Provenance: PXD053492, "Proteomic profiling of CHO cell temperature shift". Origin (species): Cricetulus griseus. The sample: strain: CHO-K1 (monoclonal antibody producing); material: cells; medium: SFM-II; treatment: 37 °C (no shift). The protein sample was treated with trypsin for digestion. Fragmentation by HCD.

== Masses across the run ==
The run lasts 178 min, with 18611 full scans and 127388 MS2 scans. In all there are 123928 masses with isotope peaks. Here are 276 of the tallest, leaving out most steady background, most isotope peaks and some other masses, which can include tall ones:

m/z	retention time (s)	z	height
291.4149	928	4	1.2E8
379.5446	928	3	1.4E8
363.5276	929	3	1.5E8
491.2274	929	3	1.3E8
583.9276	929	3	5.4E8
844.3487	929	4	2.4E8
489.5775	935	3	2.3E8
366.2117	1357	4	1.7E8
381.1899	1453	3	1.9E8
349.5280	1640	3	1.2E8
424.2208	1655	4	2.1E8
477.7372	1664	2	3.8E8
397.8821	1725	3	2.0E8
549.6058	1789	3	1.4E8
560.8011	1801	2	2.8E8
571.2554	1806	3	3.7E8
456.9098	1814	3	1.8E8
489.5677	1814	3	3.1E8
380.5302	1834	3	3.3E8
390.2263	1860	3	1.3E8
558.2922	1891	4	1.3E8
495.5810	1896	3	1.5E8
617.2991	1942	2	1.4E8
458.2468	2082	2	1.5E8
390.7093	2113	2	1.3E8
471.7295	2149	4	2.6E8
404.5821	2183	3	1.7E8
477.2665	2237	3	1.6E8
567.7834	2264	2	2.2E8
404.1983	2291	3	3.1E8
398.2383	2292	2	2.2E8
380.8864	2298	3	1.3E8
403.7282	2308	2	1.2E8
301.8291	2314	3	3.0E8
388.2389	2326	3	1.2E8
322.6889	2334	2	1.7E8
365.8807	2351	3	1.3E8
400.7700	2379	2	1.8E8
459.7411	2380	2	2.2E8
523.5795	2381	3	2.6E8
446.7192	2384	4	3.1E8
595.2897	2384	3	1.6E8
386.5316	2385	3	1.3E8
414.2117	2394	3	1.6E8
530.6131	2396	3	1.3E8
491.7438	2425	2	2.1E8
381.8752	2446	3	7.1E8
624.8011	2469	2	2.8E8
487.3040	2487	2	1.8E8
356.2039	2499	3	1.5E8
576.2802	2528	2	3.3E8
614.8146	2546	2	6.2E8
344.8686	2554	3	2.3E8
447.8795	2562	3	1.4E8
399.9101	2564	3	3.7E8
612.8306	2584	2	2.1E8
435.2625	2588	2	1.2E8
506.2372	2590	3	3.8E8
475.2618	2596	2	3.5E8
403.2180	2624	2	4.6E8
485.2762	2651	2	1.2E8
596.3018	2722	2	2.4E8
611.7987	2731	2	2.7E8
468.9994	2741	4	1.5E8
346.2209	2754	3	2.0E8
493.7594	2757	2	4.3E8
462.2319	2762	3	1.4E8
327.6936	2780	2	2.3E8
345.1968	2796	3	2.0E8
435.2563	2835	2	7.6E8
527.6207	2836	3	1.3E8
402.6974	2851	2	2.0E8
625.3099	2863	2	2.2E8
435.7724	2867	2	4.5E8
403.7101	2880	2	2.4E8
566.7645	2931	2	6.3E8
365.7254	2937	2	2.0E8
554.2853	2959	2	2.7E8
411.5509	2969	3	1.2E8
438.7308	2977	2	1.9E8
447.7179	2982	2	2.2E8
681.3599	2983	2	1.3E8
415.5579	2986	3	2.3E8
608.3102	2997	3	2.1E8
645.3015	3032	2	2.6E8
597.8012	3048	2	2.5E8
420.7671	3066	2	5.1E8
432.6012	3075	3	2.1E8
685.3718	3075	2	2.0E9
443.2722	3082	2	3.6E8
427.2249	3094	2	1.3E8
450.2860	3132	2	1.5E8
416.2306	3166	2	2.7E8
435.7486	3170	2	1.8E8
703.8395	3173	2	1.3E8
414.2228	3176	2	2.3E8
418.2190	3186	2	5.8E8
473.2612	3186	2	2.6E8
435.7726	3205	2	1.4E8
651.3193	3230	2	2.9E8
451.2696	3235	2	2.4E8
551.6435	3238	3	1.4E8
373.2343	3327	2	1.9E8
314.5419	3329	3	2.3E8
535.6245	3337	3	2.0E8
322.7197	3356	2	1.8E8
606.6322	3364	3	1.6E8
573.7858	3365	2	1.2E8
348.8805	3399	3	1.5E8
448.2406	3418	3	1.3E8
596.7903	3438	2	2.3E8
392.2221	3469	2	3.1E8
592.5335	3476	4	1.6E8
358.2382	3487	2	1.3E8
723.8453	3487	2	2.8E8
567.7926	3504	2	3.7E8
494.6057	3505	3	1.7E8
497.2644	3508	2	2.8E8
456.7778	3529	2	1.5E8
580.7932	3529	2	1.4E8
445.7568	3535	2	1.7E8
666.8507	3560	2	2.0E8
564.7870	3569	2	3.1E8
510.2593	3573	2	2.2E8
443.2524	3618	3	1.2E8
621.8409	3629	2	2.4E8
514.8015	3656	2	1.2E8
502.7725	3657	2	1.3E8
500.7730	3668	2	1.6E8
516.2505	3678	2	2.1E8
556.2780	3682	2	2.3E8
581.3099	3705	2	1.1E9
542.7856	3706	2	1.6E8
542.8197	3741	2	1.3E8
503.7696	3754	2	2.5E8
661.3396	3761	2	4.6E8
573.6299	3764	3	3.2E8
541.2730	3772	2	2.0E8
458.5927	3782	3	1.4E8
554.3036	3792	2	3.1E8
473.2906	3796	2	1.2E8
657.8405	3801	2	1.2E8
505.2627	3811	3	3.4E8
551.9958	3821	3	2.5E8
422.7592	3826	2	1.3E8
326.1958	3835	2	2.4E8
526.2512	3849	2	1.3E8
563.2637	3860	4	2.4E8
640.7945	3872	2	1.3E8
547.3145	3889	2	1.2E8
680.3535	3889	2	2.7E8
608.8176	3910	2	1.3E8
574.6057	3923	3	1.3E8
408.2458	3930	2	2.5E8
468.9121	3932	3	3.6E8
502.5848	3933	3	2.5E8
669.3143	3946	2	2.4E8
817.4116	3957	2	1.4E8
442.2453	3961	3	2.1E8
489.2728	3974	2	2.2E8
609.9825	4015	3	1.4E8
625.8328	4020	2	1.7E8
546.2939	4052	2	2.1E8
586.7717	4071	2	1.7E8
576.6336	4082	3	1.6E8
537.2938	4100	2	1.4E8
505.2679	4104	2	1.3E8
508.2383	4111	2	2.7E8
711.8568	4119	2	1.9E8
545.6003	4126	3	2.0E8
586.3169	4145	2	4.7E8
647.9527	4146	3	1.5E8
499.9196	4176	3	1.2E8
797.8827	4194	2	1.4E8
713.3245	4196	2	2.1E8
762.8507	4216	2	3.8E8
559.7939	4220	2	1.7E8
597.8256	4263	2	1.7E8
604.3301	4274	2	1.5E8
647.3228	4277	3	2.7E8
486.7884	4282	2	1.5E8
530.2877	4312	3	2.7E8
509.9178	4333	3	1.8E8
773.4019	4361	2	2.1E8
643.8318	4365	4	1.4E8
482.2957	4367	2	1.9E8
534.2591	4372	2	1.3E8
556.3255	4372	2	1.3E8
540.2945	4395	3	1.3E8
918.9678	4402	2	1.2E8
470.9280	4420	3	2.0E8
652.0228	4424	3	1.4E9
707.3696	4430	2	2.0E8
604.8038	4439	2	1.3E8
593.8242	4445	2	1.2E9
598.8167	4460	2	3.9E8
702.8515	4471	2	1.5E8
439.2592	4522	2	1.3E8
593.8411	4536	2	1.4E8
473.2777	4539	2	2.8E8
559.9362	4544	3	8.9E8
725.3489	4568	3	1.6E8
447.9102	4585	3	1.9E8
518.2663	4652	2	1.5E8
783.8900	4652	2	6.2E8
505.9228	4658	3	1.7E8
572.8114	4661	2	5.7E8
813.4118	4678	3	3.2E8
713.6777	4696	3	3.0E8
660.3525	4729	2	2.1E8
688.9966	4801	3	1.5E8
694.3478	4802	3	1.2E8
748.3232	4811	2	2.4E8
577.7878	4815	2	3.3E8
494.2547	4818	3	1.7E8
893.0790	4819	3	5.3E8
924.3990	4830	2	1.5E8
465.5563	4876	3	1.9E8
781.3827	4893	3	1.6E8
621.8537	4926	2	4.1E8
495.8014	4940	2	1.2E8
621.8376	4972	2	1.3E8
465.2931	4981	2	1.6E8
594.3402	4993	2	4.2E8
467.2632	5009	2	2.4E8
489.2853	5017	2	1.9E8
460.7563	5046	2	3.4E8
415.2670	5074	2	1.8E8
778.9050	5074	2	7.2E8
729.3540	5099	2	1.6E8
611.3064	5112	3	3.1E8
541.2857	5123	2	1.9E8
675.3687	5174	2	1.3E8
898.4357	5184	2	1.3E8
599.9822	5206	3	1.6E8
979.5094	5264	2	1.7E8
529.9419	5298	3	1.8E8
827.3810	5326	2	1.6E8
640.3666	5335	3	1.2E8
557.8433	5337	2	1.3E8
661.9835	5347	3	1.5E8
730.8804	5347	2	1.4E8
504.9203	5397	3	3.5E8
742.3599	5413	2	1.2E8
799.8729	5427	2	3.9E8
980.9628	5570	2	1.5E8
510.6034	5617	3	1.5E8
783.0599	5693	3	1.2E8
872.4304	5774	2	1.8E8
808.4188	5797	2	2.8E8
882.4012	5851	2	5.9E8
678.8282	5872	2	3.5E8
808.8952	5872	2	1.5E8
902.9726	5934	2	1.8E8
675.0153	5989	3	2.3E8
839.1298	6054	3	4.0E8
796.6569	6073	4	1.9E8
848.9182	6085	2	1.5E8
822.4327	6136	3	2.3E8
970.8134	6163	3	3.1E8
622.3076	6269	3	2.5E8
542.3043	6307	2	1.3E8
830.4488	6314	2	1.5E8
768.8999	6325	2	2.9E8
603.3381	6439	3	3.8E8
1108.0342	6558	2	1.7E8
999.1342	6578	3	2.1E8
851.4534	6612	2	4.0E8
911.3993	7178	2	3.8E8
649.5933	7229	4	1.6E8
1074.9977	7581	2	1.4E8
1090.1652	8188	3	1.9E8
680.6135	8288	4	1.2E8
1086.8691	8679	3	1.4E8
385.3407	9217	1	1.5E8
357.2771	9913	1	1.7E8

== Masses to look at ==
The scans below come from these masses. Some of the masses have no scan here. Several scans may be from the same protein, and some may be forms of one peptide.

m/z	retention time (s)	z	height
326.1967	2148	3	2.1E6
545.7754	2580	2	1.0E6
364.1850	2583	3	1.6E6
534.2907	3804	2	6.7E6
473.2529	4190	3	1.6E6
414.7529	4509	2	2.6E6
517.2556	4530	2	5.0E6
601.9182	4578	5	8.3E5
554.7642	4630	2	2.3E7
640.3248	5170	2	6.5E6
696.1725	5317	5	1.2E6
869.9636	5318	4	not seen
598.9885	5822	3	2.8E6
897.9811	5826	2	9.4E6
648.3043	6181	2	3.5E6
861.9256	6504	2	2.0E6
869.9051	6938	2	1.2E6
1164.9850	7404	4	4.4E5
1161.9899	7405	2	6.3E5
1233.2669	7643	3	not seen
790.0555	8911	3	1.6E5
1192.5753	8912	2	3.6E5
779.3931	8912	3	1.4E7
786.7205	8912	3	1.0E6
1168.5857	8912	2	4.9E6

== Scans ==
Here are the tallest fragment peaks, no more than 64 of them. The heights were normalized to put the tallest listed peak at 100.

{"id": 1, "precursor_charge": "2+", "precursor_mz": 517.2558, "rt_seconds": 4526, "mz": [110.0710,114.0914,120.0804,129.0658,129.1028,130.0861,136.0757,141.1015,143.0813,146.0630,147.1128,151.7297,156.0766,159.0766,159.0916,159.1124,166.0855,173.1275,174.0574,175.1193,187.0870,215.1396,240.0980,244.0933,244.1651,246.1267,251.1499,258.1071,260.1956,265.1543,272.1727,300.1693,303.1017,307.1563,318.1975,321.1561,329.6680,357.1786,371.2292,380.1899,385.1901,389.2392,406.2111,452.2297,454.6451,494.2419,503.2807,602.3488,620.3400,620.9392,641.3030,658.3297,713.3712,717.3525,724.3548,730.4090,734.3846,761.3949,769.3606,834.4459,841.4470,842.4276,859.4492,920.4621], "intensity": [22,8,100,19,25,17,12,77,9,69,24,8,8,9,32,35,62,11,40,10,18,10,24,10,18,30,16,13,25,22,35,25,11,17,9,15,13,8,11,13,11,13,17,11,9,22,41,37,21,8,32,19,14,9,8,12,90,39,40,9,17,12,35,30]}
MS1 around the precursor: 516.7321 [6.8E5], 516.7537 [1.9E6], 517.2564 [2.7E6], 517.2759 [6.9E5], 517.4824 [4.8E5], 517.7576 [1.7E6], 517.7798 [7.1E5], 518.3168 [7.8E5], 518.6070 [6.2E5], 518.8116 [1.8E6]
Fragment ions:
m/z 166.0855: y1
m/z 265.1543: y2
m/z 251.1499: b2
m/z 380.1899: b3
m/z 494.2419: b4
m/z 641.3030: b5
m/z 321.1561: b5++
m/z 769.3606: b6
m/z 385.1901: b6++
m/z 110.0710: H immonium
m/z 120.0804: F immonium
Suggested sequence: IHENFQVF
P(correct): 99%

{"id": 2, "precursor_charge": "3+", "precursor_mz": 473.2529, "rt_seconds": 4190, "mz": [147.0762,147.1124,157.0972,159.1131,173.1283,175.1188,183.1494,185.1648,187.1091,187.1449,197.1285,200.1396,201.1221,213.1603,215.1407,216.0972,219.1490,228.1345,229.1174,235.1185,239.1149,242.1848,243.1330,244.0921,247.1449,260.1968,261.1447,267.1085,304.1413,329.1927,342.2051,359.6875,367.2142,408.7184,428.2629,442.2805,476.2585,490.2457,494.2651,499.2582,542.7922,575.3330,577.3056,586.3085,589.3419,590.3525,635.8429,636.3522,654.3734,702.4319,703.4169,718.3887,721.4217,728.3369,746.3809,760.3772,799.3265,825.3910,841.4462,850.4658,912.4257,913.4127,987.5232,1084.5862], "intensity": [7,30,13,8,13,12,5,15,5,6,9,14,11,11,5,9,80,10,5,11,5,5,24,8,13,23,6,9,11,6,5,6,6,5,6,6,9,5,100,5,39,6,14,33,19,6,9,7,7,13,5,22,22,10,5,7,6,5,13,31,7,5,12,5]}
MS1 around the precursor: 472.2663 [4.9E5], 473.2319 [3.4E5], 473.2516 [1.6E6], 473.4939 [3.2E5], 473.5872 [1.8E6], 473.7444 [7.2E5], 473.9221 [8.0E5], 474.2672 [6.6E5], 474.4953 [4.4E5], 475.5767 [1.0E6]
Fragment ions:
m/z 147.1124: y1
m/z 260.1968: y2
m/z 187.1449: y3++
m/z 721.4217: y7
m/z 850.4658: y8
m/z 987.5232: y9
m/z 494.2651: y9++
m/z 1084.5862: y10
m/z 542.7922: y10++
m/z 586.3085: y11++
m/z 635.8429: y12++
m/z 247.1449: b2
m/z 242.1848: y2-H2O
m/z 703.4169: y7-H2O
m/z 577.3056: y11-H2O++
m/z 219.1490: a2
m/z 159.1131: VS-CO internal
m/z 187.1091: VS internal
m/z 235.1185: PH internal
m/z 239.1149: HE-CO internal
m/z 267.1085: HE internal
Suggested sequence: FVSPHEGFSGILK
P(correct): 99%
Looks chimeric with: NELFLPGR, 2+, precursor 473.26. Ions: y1 175.1188, b2 244.0921, y3 329.1927, y4 442.2805, y5 589.3419, y6 702.4319

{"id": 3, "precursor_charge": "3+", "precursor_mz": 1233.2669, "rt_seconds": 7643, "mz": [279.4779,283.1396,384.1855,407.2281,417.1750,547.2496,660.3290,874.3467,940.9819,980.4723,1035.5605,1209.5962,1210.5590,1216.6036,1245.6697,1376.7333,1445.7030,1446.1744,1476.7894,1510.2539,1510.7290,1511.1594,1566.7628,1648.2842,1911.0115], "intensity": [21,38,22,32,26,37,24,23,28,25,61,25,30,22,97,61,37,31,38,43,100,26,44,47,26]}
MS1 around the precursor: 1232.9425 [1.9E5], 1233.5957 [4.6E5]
Fragment ions:
m/z 407.2281: y3
m/z 1035.5605: y9
m/z 1245.6697: y11
m/z 1376.7333: y12
m/z 1209.5962: y21++
m/z 1445.7030: y25++
m/z 1566.7628: y27++
m/z 1648.2842: y28++
m/z 283.1396: b4-H2O
m/z 384.1855: b5-H2O
m/z 547.2496: b6-H2O
m/z 660.3290: b7-H2O
m/z 417.1750: PGFD internal
Suggested sequence: GATATYIEEEDVNNYSIHDVVMPLPGFDVIYPK at M+1
P(correct): 90%

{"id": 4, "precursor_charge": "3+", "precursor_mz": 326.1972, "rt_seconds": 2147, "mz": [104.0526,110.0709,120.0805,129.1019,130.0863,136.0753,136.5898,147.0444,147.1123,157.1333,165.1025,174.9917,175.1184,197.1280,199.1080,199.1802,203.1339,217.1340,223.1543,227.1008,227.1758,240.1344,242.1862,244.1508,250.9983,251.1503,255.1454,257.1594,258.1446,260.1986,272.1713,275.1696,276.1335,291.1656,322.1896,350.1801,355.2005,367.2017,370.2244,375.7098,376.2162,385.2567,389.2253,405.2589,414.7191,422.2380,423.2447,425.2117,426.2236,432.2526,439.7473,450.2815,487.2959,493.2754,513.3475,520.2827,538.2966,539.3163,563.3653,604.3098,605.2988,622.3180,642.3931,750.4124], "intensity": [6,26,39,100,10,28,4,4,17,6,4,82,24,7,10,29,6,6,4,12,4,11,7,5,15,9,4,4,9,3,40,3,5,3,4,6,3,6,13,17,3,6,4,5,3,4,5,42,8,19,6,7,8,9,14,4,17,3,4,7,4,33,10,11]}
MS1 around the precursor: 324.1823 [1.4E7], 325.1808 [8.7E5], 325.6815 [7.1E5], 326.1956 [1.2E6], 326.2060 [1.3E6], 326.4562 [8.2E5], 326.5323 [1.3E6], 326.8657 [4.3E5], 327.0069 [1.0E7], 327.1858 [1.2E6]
Fragment ions:
m/z 147.1123: y1
m/z 275.1696: y2
m/z 422.2380: y3
m/z 493.2754: y4
m/z 622.3180: y5
m/z 750.4124: y6
m/z 375.7098: y6++
m/z 432.2526: y7++
m/z 227.1758: b2
m/z 129.1019: y1-H2O
m/z 130.0863: y1-NH3
m/z 257.1594: y2-H2O
m/z 258.1446: y2-NH3
m/z 604.3098: y5-H2O
m/z 423.2447: y7-H2O++
m/z 199.1802: a2
m/z 120.0805: F immonium
Suggested sequence: LLKEAFQK
P(correct): 99%
Looks chimeric with: KALHIPEKLPR, 4+, precursor 326.21. Ions: y1 175.1184, y2 272.1713, y3 385.2567, b4 450.2815, y4 513.3475, b5 563.3653, y5 642.3931

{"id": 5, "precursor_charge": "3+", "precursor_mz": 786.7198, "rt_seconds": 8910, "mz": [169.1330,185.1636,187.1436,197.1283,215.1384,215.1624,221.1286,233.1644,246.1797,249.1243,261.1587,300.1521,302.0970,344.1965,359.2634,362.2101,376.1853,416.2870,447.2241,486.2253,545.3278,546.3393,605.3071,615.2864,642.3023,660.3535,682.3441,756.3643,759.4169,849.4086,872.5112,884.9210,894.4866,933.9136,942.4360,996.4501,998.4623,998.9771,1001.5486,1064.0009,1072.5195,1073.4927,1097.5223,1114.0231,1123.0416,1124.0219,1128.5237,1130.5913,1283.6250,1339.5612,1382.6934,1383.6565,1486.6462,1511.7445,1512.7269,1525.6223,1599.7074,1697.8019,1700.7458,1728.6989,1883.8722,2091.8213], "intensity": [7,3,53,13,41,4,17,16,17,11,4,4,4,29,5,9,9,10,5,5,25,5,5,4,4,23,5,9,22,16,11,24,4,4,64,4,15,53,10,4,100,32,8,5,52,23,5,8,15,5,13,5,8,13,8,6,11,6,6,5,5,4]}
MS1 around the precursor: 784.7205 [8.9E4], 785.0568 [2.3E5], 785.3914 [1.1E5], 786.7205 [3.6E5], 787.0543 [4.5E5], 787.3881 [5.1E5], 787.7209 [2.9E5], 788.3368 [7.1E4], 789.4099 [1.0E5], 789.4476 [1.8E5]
Fragment ions:
m/z 246.1797: y2
m/z 359.2634: y3
m/z 416.2870: y4
m/z 545.3278: y5
m/z 660.3535: y6
m/z 759.4169: y7
m/z 872.5112: y8
m/z 1001.5486: y9
m/z 1283.6250: y11
m/z 642.3023: y11++
m/z 1382.6934: y12
m/z 1511.7445: y13
m/z 756.3643: y13++
m/z 1697.8019: y14
m/z 849.4086: y14++
m/z 884.9210: y15++
m/z 1883.8722: y16
m/z 942.4360: y16++
m/z 998.9771: y17++
m/z 1072.5195: y18++
m/z 1123.0416: y19++
m/z 215.1384: b2
m/z 362.2101: b3
m/z 1486.6462: b12
m/z 1599.7074: b13
m/z 933.9136: y16-NH3++
m/z 1064.0009: y18-NH3++
m/z 1114.0231: y19-H2O++
m/z 197.1283: b2-H2O
m/z 344.1965: b3-H2O
m/z 187.1436: a2
m/z 221.1286: TF-CO internal
m/z 233.1644: FL-CO internal
m/z 249.1243: TF internal
m/z 261.1587: FL internal
m/z 300.1521: LDA internal
m/z 302.0970: DEG internal
m/z 376.1853: FLD internal
m/z 447.2241: FLDA internal
Suggested sequence: ITFLDAWEVMEELVDEGLVK with a sodium ion in place of a proton (+21.982 Da); the site is not settled
P(correct): 90%

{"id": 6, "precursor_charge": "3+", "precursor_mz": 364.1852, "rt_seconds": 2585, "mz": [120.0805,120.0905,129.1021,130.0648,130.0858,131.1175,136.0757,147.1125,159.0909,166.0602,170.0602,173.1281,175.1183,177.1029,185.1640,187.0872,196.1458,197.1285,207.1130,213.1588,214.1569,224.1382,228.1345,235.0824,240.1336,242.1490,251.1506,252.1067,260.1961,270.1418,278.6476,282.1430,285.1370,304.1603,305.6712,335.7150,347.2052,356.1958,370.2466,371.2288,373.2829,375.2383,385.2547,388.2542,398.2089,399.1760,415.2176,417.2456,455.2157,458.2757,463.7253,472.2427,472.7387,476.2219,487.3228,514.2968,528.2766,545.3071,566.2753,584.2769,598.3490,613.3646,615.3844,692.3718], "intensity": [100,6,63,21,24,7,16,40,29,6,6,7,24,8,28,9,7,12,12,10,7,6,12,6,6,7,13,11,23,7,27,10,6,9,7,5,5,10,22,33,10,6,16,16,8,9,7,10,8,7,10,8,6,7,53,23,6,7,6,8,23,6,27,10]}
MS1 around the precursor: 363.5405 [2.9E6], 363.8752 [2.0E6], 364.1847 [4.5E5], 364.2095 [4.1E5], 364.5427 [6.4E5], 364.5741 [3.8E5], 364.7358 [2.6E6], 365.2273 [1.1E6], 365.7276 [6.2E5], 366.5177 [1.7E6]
Fragment ions:
m/z 175.1183: y1
m/z 304.1603: y2
m/z 417.2456: y3
m/z 545.3071: y4
m/z 692.3718: y5
m/z 415.2176: y6++
m/z 472.2427: y7++
m/z 399.1760: b3
m/z 528.2766: y4-NH3
m/z 463.7253: y7-NH3++
m/z 120.0805: F immonium
Suggested sequence: FNHFQIER
P(correct): 98%

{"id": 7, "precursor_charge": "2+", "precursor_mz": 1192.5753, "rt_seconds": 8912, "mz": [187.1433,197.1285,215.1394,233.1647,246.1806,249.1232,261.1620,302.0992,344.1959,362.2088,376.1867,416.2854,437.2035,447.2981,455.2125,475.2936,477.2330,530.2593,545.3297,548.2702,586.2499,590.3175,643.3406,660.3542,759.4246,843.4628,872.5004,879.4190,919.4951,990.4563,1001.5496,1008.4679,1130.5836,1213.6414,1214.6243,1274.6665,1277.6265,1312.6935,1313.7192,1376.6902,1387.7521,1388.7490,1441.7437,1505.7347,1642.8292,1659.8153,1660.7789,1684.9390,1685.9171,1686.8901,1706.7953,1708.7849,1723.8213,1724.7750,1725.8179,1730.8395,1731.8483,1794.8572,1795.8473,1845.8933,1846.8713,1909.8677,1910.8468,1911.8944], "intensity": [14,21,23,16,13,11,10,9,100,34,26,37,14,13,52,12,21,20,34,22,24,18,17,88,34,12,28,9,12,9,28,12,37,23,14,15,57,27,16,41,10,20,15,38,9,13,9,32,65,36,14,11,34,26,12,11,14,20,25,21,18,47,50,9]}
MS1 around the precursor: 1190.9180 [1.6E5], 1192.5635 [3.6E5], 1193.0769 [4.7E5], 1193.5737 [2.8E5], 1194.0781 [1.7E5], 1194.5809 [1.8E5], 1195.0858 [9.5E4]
Compared with scan 5, the neutral mass is about 26.00 Da heavier. Shared peaks include scan 5's b3, y2, y4, y5, y6, y7, y8 and y9. Moved by the same mass: that scan's y14 to 1723.8213, y16 to 1909.8677.
Fragment ions:
m/z 246.1806: y2
m/z 416.2854: y4
m/z 545.3297: y5
m/z 660.3542: y6
m/z 759.4246: y7
m/z 872.5004: y8
m/z 1001.5496: y9
m/z 1130.5836: y10
m/z 1277.6265: y11
m/z 1376.6902: y12
m/z 1505.7347: y13
m/z 1723.8213: y14
m/z 1794.8572: y15
m/z 1909.8677: y16
m/z 215.1394: b2
m/z 362.2088: b3
m/z 475.2936: b4
m/z 590.3175: b5
m/z 879.4190: b7
m/z 1008.4679: b8
m/z 1724.7750: b14
m/z 1312.6935: y12-CH4SO
m/z 1441.7437: y13-CH4SO
m/z 1659.8153: y14-CH4SO
m/z 1730.8395: y15-CH4SO
m/z 197.1285: b2-H2O
m/z 344.1959: b3-H2O
m/z 643.3406: b6-H2O
m/z 990.4563: b8-H2O
m/z 1706.7953: b14-H2O
m/z 187.1433: a2
m/z 447.2981: a4
m/z 249.1232: TF internal
m/z 302.0992: DEG internal
m/z 376.1867: FLD internal
m/z 477.2330: TFLD internal
m/z 1731.8483: y15-CH4SO isotope
m/z 1795.8473: y15 isotope
Suggested sequence: ITFLDAW[+31.9898]EVM[+15.9949]EELVDEGLVK
P(correct): 90%

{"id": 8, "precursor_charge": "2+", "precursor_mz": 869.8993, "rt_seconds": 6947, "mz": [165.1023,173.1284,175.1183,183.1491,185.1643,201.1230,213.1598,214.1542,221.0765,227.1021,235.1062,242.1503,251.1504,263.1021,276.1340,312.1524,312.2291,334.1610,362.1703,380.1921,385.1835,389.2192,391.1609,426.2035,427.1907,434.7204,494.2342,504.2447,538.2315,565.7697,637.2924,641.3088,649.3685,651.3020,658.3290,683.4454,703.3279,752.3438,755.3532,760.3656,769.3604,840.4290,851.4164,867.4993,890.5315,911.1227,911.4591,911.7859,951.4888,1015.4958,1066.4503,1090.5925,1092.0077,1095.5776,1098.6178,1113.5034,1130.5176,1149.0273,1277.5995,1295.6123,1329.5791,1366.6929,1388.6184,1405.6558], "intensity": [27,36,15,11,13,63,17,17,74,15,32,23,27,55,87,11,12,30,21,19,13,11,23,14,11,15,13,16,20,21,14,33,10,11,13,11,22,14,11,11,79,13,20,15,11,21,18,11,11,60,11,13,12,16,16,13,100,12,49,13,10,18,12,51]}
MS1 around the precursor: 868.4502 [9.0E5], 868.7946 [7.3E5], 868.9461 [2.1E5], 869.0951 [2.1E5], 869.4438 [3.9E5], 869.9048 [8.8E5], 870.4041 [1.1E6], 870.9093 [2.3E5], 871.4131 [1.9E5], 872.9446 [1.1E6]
Against scan 1, this peptide measures about 705.29 Da heavier. Recurring here: that scan's b2, b3, b4, b5 and b6.
Fragment ions:
m/z 221.0765: y2
m/z 334.1610: y3
m/z 251.1504: b2
m/z 380.1921: b3
m/z 494.2342: b4
m/z 641.3088: b5
m/z 769.3604: b6
m/z 434.7204: b7++
m/z 1015.4958: b8
m/z 1130.5176: b9
m/z 565.7697: b9++
m/z 1277.5995: b10
m/z 1405.6558: b11
m/z 703.3279: b11++
m/z 752.3438: b6-NH3
m/z 851.4164: b7-NH3
m/z 426.2035: b7-NH3++
m/z 1113.5034: b9-NH3
m/z 1388.6184: b11-NH3
m/z 173.1284: LS-CO internal
m/z 201.1230: LS internal
m/z 214.1542: QL-CO internal
m/z 235.1062: FD-CO internal
m/z 242.1503: QL internal
m/z 263.1021: FD internal
m/z 276.1340: FQ internal
m/z 362.1703: VFD internal
m/z 389.2192: FQL internal
m/z 391.1609: ENF internal
m/z 504.2447: DFQL internal
m/z 538.2315: FDFQ internal
Suggested sequence: IHENFQVFDFQLSD
P(correct): 99%

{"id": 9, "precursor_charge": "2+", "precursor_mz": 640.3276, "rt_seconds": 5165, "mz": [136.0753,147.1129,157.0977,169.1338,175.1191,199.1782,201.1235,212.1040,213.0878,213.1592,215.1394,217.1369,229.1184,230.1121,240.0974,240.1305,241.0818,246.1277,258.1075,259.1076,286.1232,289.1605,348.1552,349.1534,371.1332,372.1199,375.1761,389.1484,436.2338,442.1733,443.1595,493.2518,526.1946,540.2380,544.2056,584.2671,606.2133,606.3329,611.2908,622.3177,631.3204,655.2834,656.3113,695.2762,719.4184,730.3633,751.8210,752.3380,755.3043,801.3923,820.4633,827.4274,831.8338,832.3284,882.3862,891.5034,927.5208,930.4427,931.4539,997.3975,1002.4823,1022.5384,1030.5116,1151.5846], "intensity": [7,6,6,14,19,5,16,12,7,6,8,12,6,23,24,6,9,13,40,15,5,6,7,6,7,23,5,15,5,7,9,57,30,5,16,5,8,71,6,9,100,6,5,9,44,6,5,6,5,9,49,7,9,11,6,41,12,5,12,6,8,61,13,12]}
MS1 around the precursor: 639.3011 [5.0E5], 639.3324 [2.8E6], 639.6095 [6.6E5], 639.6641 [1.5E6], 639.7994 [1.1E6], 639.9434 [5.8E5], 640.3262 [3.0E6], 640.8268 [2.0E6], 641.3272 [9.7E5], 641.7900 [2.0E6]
Fragment ions:
m/z 175.1191: y1
m/z 289.1605: y2
m/z 436.2338: y3
m/z 493.2518: y4
m/z 606.3329: y5
m/z 719.4184: y6
m/z 820.4633: y7
m/z 891.5034: y8
m/z 1022.5384: y9
m/z 1151.5846: y10
m/z 258.1075: b2
m/z 389.1484: b3
m/z 240.0974: b2-H2O
m/z 241.0818: b2-NH3
m/z 371.1332: b3-H2O
m/z 372.1199: b3-NH3
m/z 442.1733: b4-H2O
m/z 443.1595: b4-NH3
m/z 544.2056: b5-NH3
m/z 656.3113: b6-H2O
m/z 230.1121: a2
m/z 631.3204: prec-H2O++
m/z 215.1394: TI internal
Suggested sequence: QEMATILGFNR
P(correct): 99%

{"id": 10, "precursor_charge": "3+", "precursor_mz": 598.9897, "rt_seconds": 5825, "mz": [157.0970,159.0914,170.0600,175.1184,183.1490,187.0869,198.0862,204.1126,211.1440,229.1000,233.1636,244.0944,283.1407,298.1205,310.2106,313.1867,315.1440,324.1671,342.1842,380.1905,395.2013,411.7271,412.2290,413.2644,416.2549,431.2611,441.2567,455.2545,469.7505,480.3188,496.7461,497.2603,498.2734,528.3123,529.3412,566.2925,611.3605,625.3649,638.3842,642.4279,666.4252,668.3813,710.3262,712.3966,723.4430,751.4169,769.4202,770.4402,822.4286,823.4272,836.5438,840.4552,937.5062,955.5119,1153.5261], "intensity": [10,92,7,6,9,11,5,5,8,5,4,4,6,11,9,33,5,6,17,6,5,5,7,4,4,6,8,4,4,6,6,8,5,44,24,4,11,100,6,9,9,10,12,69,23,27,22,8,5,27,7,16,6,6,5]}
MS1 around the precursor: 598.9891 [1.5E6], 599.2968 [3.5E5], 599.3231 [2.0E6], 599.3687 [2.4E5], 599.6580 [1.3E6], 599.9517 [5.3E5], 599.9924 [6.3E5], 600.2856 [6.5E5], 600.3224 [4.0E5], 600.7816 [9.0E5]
Fragment ions:
m/z 431.2611: y4
m/z 528.3123: y5
m/z 625.3649: y6
m/z 313.1867: y6++
m/z 712.3966: y7
m/z 840.4552: y8
m/z 229.1000: b2
m/z 342.1842: b3
m/z 441.2567: b4
m/z 498.2734: b5
m/z 611.3605: b6
m/z 668.3813: b7
m/z 769.4202: b8
m/z 955.5119: b9
m/z 823.4272: y8-NH3
m/z 411.7271: y8-H2O++
m/z 751.4169: b8-H2O
m/z 157.0970: VG internal
m/z 183.1490: PI-CO internal
m/z 211.1440: PI internal
m/z 283.1407: PGQ internal
m/z 310.2106: PIV internal
m/z 315.1440: WQ internal
m/z 380.1905: PPGQ internal
m/z 480.3188: PIVGL internal
m/z 159.0914: W immonium
Suggested sequence: MPIVGLGTWQSPPGQVK
P(correct): 99%
Looks chimeric with: SVHAWEISDQLLQIR, 3+, precursor 598.99. Ions: y1 175.1184, b3 324.1671, b4 395.2013, y4 529.3412, y5 642.4279, b6 710.3262, b10 1153.5261

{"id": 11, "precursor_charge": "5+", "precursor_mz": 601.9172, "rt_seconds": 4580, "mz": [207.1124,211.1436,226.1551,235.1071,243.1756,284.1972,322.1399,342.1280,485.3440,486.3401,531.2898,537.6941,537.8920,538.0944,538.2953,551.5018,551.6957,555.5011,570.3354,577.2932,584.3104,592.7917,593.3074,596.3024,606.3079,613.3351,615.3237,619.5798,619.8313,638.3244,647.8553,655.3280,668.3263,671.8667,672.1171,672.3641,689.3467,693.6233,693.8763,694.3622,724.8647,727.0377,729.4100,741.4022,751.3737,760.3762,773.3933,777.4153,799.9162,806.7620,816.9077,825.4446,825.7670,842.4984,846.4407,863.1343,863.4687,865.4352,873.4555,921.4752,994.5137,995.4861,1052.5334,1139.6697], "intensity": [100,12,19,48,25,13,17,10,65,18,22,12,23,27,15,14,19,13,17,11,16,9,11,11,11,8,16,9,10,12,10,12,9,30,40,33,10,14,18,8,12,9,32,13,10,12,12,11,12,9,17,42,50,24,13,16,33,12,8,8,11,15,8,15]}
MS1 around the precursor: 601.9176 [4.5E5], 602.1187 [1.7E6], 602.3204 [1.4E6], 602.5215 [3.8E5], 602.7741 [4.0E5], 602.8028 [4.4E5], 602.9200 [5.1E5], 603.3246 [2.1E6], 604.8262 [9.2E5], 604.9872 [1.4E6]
Fragment ions:
m/z 485.3440: y4
m/z 243.1756: y4++
m/z 729.4100: y6
m/z 842.4984: y7
m/z 1139.6697: y10
m/z 570.3354: y10++
m/z 777.4153: y20+++
m/z 825.4446: y22+++
m/z 863.1343: y23+++
m/z 537.6941: y24^5
m/z 235.1071: b2
m/z 322.1399: b3
m/z 773.3933: b8
m/z 655.3280: b18+++
m/z 207.1124: a2
m/z 342.1280: PED internal
m/z 537.8920: y24^5 isotope
m/z 538.0944: y24^5 2nd isotope
m/z 538.2953: y24^5 3rd isotope
m/z 863.4687: y23+++ isotope
Suggested sequence: AYSPLGSPNRPWAKPEDPSLLEDPKIK
P(correct): 90%

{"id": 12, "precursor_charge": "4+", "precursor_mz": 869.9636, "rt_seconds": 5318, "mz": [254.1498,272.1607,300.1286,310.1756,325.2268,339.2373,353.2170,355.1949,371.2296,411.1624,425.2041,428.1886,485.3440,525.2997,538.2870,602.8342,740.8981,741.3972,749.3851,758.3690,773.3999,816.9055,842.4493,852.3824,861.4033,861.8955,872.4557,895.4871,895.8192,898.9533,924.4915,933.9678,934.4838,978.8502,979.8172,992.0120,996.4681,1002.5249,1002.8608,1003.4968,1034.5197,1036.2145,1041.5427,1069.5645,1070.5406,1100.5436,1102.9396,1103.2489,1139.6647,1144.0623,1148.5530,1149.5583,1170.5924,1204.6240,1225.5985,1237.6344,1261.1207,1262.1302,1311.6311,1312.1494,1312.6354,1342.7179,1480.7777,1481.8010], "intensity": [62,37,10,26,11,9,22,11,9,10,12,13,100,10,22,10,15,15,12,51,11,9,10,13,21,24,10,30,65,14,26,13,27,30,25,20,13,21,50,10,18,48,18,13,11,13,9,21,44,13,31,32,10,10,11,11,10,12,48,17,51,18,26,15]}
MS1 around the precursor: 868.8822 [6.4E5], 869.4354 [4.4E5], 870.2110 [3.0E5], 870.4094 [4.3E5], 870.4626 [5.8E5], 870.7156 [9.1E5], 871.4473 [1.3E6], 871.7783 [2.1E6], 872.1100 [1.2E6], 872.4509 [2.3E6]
Fragment ions:
m/z 485.3440: y4
m/z 1139.6647: y10
m/z 1480.7777: y13
m/z 740.8981: y13++
m/z 1237.6344: y22++
m/z 1342.7179: y24++
m/z 895.4871: y24+++
m/z 924.4915: y25+++
m/z 978.8502: y26+++
m/z 1002.5249: y27+++
m/z 1036.2145: y28+++
m/z 272.1607: b3
m/z 371.2296: b4
m/z 254.1498: b3-H2O
m/z 353.2170: b4-H2O
m/z 525.2997: b6-H2O
m/z 872.4557: b9-H2O
m/z 749.3851: b15-NH3++
m/z 339.2373: PKI internal
m/z 355.1949: KPE internal
m/z 741.3972: y13++ isotope
m/z 895.8192: y24+++ isotope
m/z 1002.8608: y27+++ isotope
Suggested sequence: GITVTAYSPLGSPNRPWAKPEDPSLLEDPKIK
P(correct): 90%

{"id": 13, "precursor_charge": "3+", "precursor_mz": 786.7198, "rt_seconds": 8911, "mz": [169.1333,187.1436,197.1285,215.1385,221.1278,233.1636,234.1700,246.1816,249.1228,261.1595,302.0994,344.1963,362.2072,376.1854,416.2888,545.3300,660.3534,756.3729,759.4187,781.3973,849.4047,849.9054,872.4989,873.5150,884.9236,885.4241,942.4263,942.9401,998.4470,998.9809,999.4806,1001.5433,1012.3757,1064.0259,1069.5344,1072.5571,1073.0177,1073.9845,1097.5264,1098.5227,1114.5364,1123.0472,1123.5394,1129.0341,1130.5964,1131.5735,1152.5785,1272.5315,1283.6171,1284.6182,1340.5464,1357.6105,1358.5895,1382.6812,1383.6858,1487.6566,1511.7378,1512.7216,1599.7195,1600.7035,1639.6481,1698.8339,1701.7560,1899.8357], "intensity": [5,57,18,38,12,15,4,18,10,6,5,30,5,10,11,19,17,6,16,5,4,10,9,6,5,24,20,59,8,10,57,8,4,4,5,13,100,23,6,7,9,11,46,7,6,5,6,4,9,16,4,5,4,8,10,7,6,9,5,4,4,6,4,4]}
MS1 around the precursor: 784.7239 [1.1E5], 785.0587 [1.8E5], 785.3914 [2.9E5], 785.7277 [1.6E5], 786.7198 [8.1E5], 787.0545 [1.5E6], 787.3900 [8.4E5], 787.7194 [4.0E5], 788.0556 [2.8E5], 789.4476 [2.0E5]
Same precursor as scan 5 and at about the same time. A modification may sit on another residue here, which would move the fragments between the two sites. Recurring here: scan 5's y9, y13, y13++, y14++, y15++, y16++, y17++ and y19++.
Fragment ions:
m/z 246.1816: y2
m/z 416.2888: y4
m/z 545.3300: y5
m/z 660.3534: y6
m/z 759.4187: y7
m/z 872.4989: y8
m/z 1001.5433: y9
m/z 1130.5964: y10
m/z 1511.7378: y13
m/z 756.3729: y13++
m/z 849.4047: y14++
m/z 884.9236: y15++
m/z 942.4263: y16++
m/z 998.9809: y17++
m/z 1123.0472: y19++
m/z 215.1385: b2
m/z 362.2072: b3
m/z 998.4470: b8
m/z 1097.5264: b9
m/z 1357.6105: b11
m/z 1599.7195: b13
m/z 1698.8339: b14
m/z 1114.5364: y19-NH3++
m/z 197.1285: b2-H2O
m/z 344.1963: b3-H2O
m/z 187.1436: a2
m/z 1069.5344: a9
m/z 302.0994: DEG internal
m/z 376.1854: FLD internal
m/z 1098.5227: b9 isotope
Suggested sequence: ITFLDAWEVMEELVDEGLVK with a sodium ion in place of a proton (+21.982 Da); the site is not settled
P(correct): 90%

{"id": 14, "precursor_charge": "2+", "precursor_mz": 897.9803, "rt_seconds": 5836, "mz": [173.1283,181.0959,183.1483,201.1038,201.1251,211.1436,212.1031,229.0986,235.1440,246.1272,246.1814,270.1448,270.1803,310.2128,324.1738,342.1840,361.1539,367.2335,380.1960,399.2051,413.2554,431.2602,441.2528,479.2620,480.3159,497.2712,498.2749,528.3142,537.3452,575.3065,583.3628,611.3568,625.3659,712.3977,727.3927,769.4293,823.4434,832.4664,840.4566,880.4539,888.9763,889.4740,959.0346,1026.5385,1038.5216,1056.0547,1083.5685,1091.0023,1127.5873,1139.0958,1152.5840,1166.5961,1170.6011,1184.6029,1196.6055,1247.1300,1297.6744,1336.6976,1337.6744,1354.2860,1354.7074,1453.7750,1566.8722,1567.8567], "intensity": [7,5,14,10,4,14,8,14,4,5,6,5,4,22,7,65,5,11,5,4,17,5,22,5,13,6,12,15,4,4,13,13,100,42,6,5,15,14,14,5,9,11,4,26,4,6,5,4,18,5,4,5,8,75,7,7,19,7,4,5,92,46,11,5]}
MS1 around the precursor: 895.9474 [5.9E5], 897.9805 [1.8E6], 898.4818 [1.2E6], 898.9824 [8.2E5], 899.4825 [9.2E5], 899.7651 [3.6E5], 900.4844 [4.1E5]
The same neutral mass as scan 10, at another charge and at about the same time. Shared peaks include that scan's b5, b6, b8, y4, y5, y6, y7 and y8.
Fragment ions:
m/z 246.1814: y2
m/z 431.2602: y4
m/z 528.3142: y5
m/z 625.3659: y6
m/z 712.3977: y7
m/z 840.4566: y8
m/z 1026.5385: y9
m/z 1127.5873: y10
m/z 1184.6029: y11
m/z 1297.6744: y12
m/z 1354.7074: y13
m/z 1453.7750: y14
m/z 727.3927: y14++
m/z 1566.8722: y15
m/z 832.4664: y16++
m/z 229.0986: b2
m/z 342.1840: b3
m/z 441.2528: b4
m/z 498.2749: b5
m/z 611.3568: b6
m/z 769.4293: b8
m/z 1083.5685: b10
m/z 1170.6011: b11
m/z 1166.5961: y11-H2O
m/z 1336.6976: y13-H2O
m/z 1337.6744: y13-NH3
m/z 324.1738: b3-H2O
m/z 1152.5840: b11-H2O
m/z 201.1038: a2
m/z 413.2554: a4
m/z 583.3628: a6
m/z 888.9763: prec-H2O++
m/z 889.4740: prec-NH3++
m/z 183.1483: PI-CO internal
m/z 211.1436: PI internal
m/z 270.1803: IVG internal
m/z 310.2128: PIV internal
m/z 367.2335: PIVG internal
m/z 479.2620: PPGQV internal
m/z 480.3159: PIVGL internal
Suggested sequence: MPIVGLGTWQSPPGQVK
P(correct): 99%

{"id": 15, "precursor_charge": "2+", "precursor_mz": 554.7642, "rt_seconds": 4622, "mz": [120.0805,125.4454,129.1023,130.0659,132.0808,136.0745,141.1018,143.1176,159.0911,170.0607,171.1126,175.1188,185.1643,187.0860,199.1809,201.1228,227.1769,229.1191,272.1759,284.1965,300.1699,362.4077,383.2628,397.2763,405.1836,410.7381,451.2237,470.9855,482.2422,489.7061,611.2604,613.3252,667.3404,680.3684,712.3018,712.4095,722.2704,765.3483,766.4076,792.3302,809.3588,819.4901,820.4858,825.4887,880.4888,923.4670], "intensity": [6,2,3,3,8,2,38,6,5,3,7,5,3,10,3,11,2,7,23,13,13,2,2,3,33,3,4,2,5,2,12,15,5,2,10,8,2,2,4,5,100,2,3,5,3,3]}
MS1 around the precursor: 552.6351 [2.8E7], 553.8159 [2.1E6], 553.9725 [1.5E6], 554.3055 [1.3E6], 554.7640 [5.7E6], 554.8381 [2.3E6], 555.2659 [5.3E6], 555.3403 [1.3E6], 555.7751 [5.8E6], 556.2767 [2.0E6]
Fragment ions:
m/z 175.1188: y1
m/z 451.2237: y3
m/z 611.2604: y4
m/z 712.3018: y5
m/z 809.3588: y6
m/z 405.1836: y6++
m/z 300.1699: b2
m/z 792.3302: y6-NH3
m/z 489.7061: y7-NH3++
m/z 272.1759: a2
m/z 120.0805: F immonium
m/z 159.0911: W immonium
Suggested sequence: LWPTC[+57.0215]FER
P(correct): 99%

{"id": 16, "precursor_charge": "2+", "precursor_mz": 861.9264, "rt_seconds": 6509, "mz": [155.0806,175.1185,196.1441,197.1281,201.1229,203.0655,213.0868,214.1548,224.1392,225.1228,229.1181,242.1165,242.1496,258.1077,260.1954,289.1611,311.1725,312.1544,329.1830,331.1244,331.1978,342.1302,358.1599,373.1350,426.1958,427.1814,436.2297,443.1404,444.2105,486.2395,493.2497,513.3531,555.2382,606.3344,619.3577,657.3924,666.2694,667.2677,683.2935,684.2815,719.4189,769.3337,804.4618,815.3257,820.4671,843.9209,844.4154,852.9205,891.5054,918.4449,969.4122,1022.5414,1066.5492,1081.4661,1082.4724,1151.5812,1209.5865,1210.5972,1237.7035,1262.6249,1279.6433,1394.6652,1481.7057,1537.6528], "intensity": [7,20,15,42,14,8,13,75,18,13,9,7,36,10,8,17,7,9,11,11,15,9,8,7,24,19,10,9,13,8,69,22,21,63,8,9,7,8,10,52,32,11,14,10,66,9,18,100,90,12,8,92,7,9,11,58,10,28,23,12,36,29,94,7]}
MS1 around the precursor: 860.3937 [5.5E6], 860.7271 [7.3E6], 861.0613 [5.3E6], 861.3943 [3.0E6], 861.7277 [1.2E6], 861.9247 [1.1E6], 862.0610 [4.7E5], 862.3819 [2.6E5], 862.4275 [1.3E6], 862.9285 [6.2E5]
Relative to scan 9, this peptide measures about 443.20 Da heavier. Recurring here: that scan's y3, y4, y5, y6, y7, y8, y9 and y10.
Fragment ions:
m/z 175.1185: y1
m/z 289.1611: y2
m/z 436.2297: y3
m/z 493.2497: y4
m/z 606.3344: y5
m/z 719.4189: y6
m/z 820.4671: y7
m/z 891.5054: y8
m/z 1022.5414: y9
m/z 1151.5812: y10
m/z 1279.6433: y11
m/z 1394.6652: y12
m/z 1481.7057: y13
m/z 242.1496: b2
m/z 329.1830: b3
m/z 444.2105: b4
m/z 1262.6249: y11-NH3
m/z 224.1392: b2-H2O
m/z 225.1228: b2-NH3
m/z 311.1725: b3-H2O
m/z 312.1544: b3-NH3
m/z 426.1958: b4-H2O
m/z 427.1814: b4-NH3
m/z 555.2382: b5-NH3
m/z 683.2935: b6-H2O
m/z 684.2815: b6-NH3
m/z 815.3257: b7-NH3
m/z 214.1548: a2
m/z 852.9205: prec-H2O++
m/z 201.1229: LS internal
m/z 203.0655: SD internal
m/z 258.1077: QE internal
m/z 331.1244: SDQ internal
m/z 373.1350: DQE internal
Suggested sequence: QLSDQEMATILGFNR
P(correct): 99%

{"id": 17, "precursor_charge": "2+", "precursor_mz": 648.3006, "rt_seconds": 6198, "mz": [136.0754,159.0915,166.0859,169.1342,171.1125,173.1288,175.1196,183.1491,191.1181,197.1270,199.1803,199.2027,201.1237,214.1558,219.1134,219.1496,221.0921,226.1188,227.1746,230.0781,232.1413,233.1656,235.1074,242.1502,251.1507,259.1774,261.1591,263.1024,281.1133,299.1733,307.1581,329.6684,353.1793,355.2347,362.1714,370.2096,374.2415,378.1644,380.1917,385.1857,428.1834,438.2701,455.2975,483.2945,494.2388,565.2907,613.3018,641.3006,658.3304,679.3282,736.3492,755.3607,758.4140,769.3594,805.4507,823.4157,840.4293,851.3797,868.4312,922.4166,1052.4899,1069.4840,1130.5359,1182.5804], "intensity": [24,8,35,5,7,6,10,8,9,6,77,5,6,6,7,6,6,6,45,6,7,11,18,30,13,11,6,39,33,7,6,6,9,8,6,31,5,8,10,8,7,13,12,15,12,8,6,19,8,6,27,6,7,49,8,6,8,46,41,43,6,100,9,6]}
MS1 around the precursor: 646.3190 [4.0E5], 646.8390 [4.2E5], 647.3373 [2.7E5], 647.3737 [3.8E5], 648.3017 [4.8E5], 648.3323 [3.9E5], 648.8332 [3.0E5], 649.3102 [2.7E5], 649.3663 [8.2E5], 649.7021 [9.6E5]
Against scan 1, the neutral mass is about 262.09 Da heavier. The peaks in common include that scan's b2, b3, b4, b5, b6, b6++ and y1.
Fragment ions:
m/z 166.0859: y1
m/z 281.1133: y2
m/z 428.1834: y3
m/z 251.1507: b2
m/z 380.1917: b3
m/z 494.2388: b4
m/z 641.3006: b5
m/z 769.3594: b6
m/z 385.1857: b6++
m/z 868.4312: b7
m/z 1130.5359: b9
m/z 263.1024: y2-H2O
m/z 362.1714: VFD internal
Suggested sequence: IHENFQVFDF
P(correct): 99%

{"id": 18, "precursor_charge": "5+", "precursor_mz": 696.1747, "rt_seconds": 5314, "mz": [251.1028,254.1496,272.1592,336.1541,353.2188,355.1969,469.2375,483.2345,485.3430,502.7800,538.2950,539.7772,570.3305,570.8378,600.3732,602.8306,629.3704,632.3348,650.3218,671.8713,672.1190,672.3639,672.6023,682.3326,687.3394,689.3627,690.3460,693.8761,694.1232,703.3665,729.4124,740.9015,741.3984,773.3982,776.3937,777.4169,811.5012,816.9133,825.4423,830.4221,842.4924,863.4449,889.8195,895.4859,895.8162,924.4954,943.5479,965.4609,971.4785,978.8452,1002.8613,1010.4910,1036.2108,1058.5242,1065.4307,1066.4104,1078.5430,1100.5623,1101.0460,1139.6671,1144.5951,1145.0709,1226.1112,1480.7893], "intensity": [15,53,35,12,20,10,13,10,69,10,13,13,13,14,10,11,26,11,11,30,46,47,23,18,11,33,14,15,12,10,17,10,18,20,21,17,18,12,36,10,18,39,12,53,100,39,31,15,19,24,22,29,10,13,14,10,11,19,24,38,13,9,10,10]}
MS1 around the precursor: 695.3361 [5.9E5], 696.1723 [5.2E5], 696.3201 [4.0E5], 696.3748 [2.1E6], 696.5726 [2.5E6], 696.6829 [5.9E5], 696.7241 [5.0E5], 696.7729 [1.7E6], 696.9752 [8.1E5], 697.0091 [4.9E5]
The same neutral mass as scan 12, in a different charge state and at about the same time. Recurring here: scan 12's y4, y10, y13, y13++, y24+++, y25+++, y26+++ and y28+++.
Fragment ions:
m/z 485.3430: y4
m/z 600.3732: y5
m/z 729.4124: y6
m/z 842.4924: y7
m/z 1139.6671: y10
m/z 570.3305: y10++
m/z 1480.7893: y13
m/z 740.9015: y13++
m/z 777.4169: y20+++
m/z 825.4423: y22+++
m/z 895.4859: y24+++
m/z 924.4954: y25+++
m/z 978.8452: y26+++
m/z 1036.2108: y28+++
m/z 272.1592: b3
m/z 254.1496: b3-H2O
m/z 353.2188: b4-H2O
m/z 336.1541: TAY internal
m/z 355.1969: KPE internal
m/z 741.3984: y13++ isotope
m/z 895.8162: y24+++ isotope
Suggested sequence: GITVTAYSPLGSPNRPWAKPEDPSLLEDPKIK
P(correct): 90%

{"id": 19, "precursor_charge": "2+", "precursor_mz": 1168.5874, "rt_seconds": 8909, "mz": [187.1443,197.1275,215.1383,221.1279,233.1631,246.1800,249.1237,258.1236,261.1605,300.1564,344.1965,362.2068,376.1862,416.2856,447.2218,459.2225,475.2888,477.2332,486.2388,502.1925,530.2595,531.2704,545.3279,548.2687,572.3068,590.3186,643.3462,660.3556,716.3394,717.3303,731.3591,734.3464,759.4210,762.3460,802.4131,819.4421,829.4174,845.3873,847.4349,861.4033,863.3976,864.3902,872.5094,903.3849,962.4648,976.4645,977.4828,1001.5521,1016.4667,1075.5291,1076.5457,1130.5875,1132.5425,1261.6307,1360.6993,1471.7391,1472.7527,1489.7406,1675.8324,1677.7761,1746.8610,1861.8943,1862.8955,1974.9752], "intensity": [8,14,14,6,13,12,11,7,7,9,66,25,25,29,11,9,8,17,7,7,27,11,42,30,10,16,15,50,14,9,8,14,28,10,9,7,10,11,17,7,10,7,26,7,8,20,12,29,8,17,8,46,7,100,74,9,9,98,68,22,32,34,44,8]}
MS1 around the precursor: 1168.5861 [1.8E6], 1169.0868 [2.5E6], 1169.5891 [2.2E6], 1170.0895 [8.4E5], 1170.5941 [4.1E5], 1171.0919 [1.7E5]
Compared with scan 5, this peptide measures about 21.98 Da lighter. Shared peaks include that scan's b3, y2, y4, y5, y6, y7, y8 and y9. Moved by the same mass: that scan's y11 to 1261.6307, y12 to 1360.6993, y13 to 1489.7406, y14 to 1675.8324, y16 to 1861.8943.
Fragment ions:
m/z 246.1800: y2
m/z 416.2856: y4
m/z 545.3279: y5
m/z 660.3556: y6
m/z 759.4210: y7
m/z 872.5094: y8
m/z 1001.5521: y9
m/z 1130.5875: y10
m/z 1261.6307: y11
m/z 1360.6993: y12
m/z 1489.7406: y13
m/z 1675.8324: y14
m/z 1746.8610: y15
m/z 1861.8943: y16
m/z 1974.9752: y17
m/z 215.1383: b2
m/z 362.2068: b3
m/z 475.2888: b4
m/z 590.3186: b5
m/z 847.4349: b7
m/z 976.4645: b8
m/z 1075.5291: b9
m/z 1471.7391: y13-H2O
m/z 197.1275: b2-H2O
m/z 344.1965: b3-H2O
m/z 572.3068: b5-H2O
m/z 643.3462: b6-H2O
m/z 829.4174: b7-H2O
m/z 187.1443: a2
m/z 819.4421: a7
m/z 221.1279: TF-CO internal
m/z 233.1631: FL-CO internal
m/z 249.1237: TF internal
m/z 258.1236: AW internal
m/z 261.1605: FL internal
m/z 300.1564: LDA internal
m/z 376.1862: FLD internal
m/z 447.2218: FLDA internal
m/z 477.2332: TFLD internal
m/z 502.1925: DAWE internal
m/z 1472.7527: y13-H2O isotope
m/z 1862.8955: y16 isotope
Suggested sequence: ITFLDAWEVMEELVDEGLVK
P(correct): 99%

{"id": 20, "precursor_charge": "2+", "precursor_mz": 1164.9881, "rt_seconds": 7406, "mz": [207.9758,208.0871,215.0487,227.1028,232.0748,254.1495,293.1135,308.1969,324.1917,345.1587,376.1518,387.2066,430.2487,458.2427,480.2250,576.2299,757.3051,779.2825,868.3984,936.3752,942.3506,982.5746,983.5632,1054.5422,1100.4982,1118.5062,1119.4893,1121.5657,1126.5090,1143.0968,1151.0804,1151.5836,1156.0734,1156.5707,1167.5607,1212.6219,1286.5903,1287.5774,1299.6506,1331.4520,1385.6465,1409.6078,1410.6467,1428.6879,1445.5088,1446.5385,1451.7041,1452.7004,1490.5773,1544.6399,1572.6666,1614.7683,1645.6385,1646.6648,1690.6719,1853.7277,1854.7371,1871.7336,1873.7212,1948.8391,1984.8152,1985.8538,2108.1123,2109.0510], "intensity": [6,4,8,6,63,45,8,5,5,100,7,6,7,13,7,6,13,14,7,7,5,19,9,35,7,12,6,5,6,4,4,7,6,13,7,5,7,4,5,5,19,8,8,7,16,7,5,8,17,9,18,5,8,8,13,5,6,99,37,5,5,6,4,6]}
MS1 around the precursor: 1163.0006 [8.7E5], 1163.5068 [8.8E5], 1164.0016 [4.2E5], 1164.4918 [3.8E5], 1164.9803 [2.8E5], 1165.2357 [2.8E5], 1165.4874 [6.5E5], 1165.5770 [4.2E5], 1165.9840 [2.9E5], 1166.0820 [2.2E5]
Fragment ions:
m/z 779.2825: y6
m/z 942.3506: y7
m/z 1331.4520: y10
m/z 1445.5088: y11
m/z 1645.6385: y13
m/z 1871.7336: y15
m/z 1984.8152: y16
m/z 232.0748: b2
m/z 345.1587: b3
m/z 458.2427: b4
m/z 293.1135: y2-H2O
m/z 1853.7277: y15-H2O
m/z 430.2487: a4
m/z 227.1028: PE internal
m/z 387.2066: C[+57.0215]LL internal
m/z 1854.7371: y15-H2O isotope
Suggested sequence: AC[+57.0215]LLPETVNMEEYPYDAEY plus a sodium ion in place of a proton (+21.982 Da), site not determined
P(correct): 40%
Competing matches: another sequence or form (confidence 60%)

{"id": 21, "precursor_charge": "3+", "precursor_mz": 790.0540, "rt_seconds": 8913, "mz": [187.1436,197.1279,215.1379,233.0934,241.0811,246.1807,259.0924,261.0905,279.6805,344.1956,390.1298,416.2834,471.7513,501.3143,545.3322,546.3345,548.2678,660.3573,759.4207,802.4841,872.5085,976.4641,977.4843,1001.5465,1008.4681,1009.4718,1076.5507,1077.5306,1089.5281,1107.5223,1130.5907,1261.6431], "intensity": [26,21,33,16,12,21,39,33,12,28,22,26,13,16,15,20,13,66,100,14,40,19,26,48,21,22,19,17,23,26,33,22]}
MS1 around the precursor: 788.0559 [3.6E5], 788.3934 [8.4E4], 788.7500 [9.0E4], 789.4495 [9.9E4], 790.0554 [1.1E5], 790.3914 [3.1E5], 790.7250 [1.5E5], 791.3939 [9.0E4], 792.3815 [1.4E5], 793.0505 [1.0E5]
Relative to scan 7, this peptide measures about 16.00 Da lighter. The peaks in common include scan 7's y2, y4, y5, y6, y7, y8, y9 and y10. Shifted by that mass: that scan's y11 to 1261.6431.
Fragment ions:
m/z 246.1807: y2
m/z 416.2834: y4
m/z 545.3322: y5
m/z 660.3573: y6
m/z 759.4207: y7
m/z 872.5085: y8
m/z 1001.5465: y9
m/z 1130.5907: y10
m/z 1261.6431: y11
m/z 1077.5306: y18++
m/z 215.1379: b2
m/z 1008.4681: b8
m/z 1107.5223: b9
m/z 197.1279: b2-H2O
m/z 344.1956: b3-H2O
m/z 1089.5281: b9-H2O
m/z 187.1436: a2
m/z 233.0934: ME-CO internal
m/z 241.0811: EE-H2O internal
m/z 259.0924: EE internal
m/z 261.0905: ME internal
m/z 390.1298: MEE internal
m/z 1009.4718: b8 isotope
Suggested sequence: ITFLDAW[+31.9898]EVMEELVDEGLVK
P(correct): 80%
Competing matches: another sequence or form (confidence 20%)

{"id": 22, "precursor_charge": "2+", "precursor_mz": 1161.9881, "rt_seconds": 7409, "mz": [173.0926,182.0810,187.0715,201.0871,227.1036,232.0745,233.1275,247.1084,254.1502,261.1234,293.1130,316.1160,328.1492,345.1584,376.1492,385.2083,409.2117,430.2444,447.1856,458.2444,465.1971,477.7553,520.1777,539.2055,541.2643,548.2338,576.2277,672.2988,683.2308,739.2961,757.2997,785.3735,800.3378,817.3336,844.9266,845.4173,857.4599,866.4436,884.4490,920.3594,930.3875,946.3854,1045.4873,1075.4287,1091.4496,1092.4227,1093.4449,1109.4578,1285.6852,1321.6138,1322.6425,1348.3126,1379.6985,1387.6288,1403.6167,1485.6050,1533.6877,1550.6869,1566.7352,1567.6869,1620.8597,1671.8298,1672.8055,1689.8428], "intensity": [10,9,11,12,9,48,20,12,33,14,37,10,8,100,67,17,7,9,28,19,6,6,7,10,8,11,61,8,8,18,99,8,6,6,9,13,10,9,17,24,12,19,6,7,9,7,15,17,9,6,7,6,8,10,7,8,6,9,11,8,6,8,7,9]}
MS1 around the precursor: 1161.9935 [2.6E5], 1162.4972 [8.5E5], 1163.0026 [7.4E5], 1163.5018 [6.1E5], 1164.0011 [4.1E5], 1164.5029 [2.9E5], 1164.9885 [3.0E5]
Fragment ions:
m/z 182.0810: y1
m/z 757.2997: y6
m/z 920.3594: y7
m/z 232.0745: b2
m/z 345.1584: b3
m/z 458.2444: b4
m/z 785.3735: b7
m/z 884.4490: b8
m/z 1403.6167: b12
m/z 293.1130: y2-H2O
m/z 739.2961: y6-H2O
m/z 866.4436: b8-H2O
m/z 430.2444: a4
m/z 316.1160: DAE internal
m/z 328.1492: PET internal
m/z 376.1492: PYD internal
m/z 447.1856: PYDA internal
m/z 541.2643: PETVN internal
m/z 576.2277: PYDAE internal
Suggested sequence: AC[+57.0215]LLPETVNM[+15.9949]EEYPYDAEY
P(correct): 90%

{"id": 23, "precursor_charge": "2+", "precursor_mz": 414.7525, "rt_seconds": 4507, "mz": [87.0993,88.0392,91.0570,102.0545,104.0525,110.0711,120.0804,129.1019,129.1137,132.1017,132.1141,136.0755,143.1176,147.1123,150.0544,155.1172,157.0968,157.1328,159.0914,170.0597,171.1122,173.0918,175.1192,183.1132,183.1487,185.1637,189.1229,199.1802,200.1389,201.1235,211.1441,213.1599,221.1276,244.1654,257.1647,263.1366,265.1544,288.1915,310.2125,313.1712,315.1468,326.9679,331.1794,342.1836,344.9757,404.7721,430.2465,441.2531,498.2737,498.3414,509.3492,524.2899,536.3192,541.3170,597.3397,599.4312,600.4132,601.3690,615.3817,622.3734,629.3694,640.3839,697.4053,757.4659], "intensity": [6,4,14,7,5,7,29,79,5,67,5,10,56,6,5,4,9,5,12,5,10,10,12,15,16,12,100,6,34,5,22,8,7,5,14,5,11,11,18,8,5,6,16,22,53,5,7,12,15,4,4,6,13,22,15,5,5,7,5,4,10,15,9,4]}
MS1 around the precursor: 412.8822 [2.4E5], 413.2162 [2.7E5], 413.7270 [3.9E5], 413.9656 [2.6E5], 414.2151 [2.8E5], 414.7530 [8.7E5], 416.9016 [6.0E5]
Fragment ions:
m/z 132.1017: y1
m/z 189.1229: y2
m/z 288.1915: y3
m/z 629.3694: y6
m/z 757.4659: y7
m/z 200.1389: b2
m/z 331.1794: b3
m/z 541.3170: b5
m/z 640.3839: b6
m/z 697.4053: b7
m/z 171.1122: y2-H2O
m/z 183.1132: b2-NH3
m/z 313.1712: b3-H2O
m/z 524.2899: b5-NH3
m/z 622.3734: b6-H2O
m/z 310.2125: PIV internal
m/z 342.1836: MPI internal
m/z 441.2531: MPIV internal
m/z 104.0525: M immonium
Suggested sequence: AKMPIVGL
P(correct): 99%

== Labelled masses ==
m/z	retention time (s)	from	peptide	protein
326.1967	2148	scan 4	LLKEAFQK	AKR1B8
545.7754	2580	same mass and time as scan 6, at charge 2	FNHFQIER	AKR1B8
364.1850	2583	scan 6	FNHFQIER	AKR1B8
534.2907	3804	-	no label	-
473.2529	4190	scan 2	FVSPHEGFSGILK	Pseudouridylate synthase 7 homolog (A0A061IP45)
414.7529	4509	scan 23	AKMPIVGL	AKR1B8
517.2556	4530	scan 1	IHENFQVF	AKR1B8
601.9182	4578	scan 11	AYSPLGSPNRPWAKPEDPSLLEDPKIK	AKR1B8
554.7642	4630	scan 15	LWPTC[+57.0215]FER	AKR1B8
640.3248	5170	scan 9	QEMATILGFNR	AKR1B8
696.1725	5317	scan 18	GITVTAYSPLGSPNRPWAKPEDPSLLEDPKIK	AKR1B8
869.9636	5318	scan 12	GITVTAYSPLGSPNRPWAKPEDPSLLEDPKIK	AKR1B8
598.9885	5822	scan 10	MPIVGLGTWQSPPGQVK	AKR1B8
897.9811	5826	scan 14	MPIVGLGTWQSPPGQVK	AKR1B8
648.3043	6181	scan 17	IHENFQVFDF	AKR1B8
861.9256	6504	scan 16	QLSDQEMATILGFNR	AKR1B8
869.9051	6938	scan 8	IHENFQVFDFQLSD	AKR1B8
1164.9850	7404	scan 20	AC[+57.0215]LLPETVNMEEYPYDAEY plus a sodium ion in place of a proton (+21.982 Da), site not determined (only a guess)	AKR1B8, if the peptide is right
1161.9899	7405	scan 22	AC[+57.0215]LLPETVNM[+15.9949]EEYPYDAEY	AKR1B8
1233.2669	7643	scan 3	GATATYIEEEDVNNYSIHDVVMPLPGFDVIYPK at M+1	Pseudouridylate synthase 7 homolog (A0A061IP45)
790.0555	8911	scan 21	ITFLDAW[+31.9898]EVMEELVDEGLVK (uncertain)	AKR1B8, if the peptide is right
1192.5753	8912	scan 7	ITFLDAW[+31.9898]EVM[+15.9949]EELVDEGLVK	AKR1B8
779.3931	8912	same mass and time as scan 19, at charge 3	ITFLDAWEVMEELVDEGLVK	AKR1B8
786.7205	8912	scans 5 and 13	ITFLDAWEVMEELVDEGLVK with a sodium ion in place of a proton (+21.982 Da) (unlocalised)	AKR1B8
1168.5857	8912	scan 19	ITFLDAWEVMEELVDEGLVK	AKR1B8

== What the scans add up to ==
- Scans 1, 4, 5, 6, 7, 8, 9, 10, 11, 12, 13, 14, 15, 16, 17, 18, 19, 22 and 23: 14 peptides of Aldose reductase-related protein 2 (AKR1B8, O08782). These scans cover residues 11-29, 79-86, 88-95, 136-155, 162-169, 204-235, 270-294 and 298-316 of its 316 residues. Scans 20 and 21 may belong here too.
- Scans 2 and 3: 2 peptides of Pseudouridylate synthase 7 homolog (H671_1g3069, A0A061IP45). These scans cover residues 115-127 and 512-544 of its 665 residues.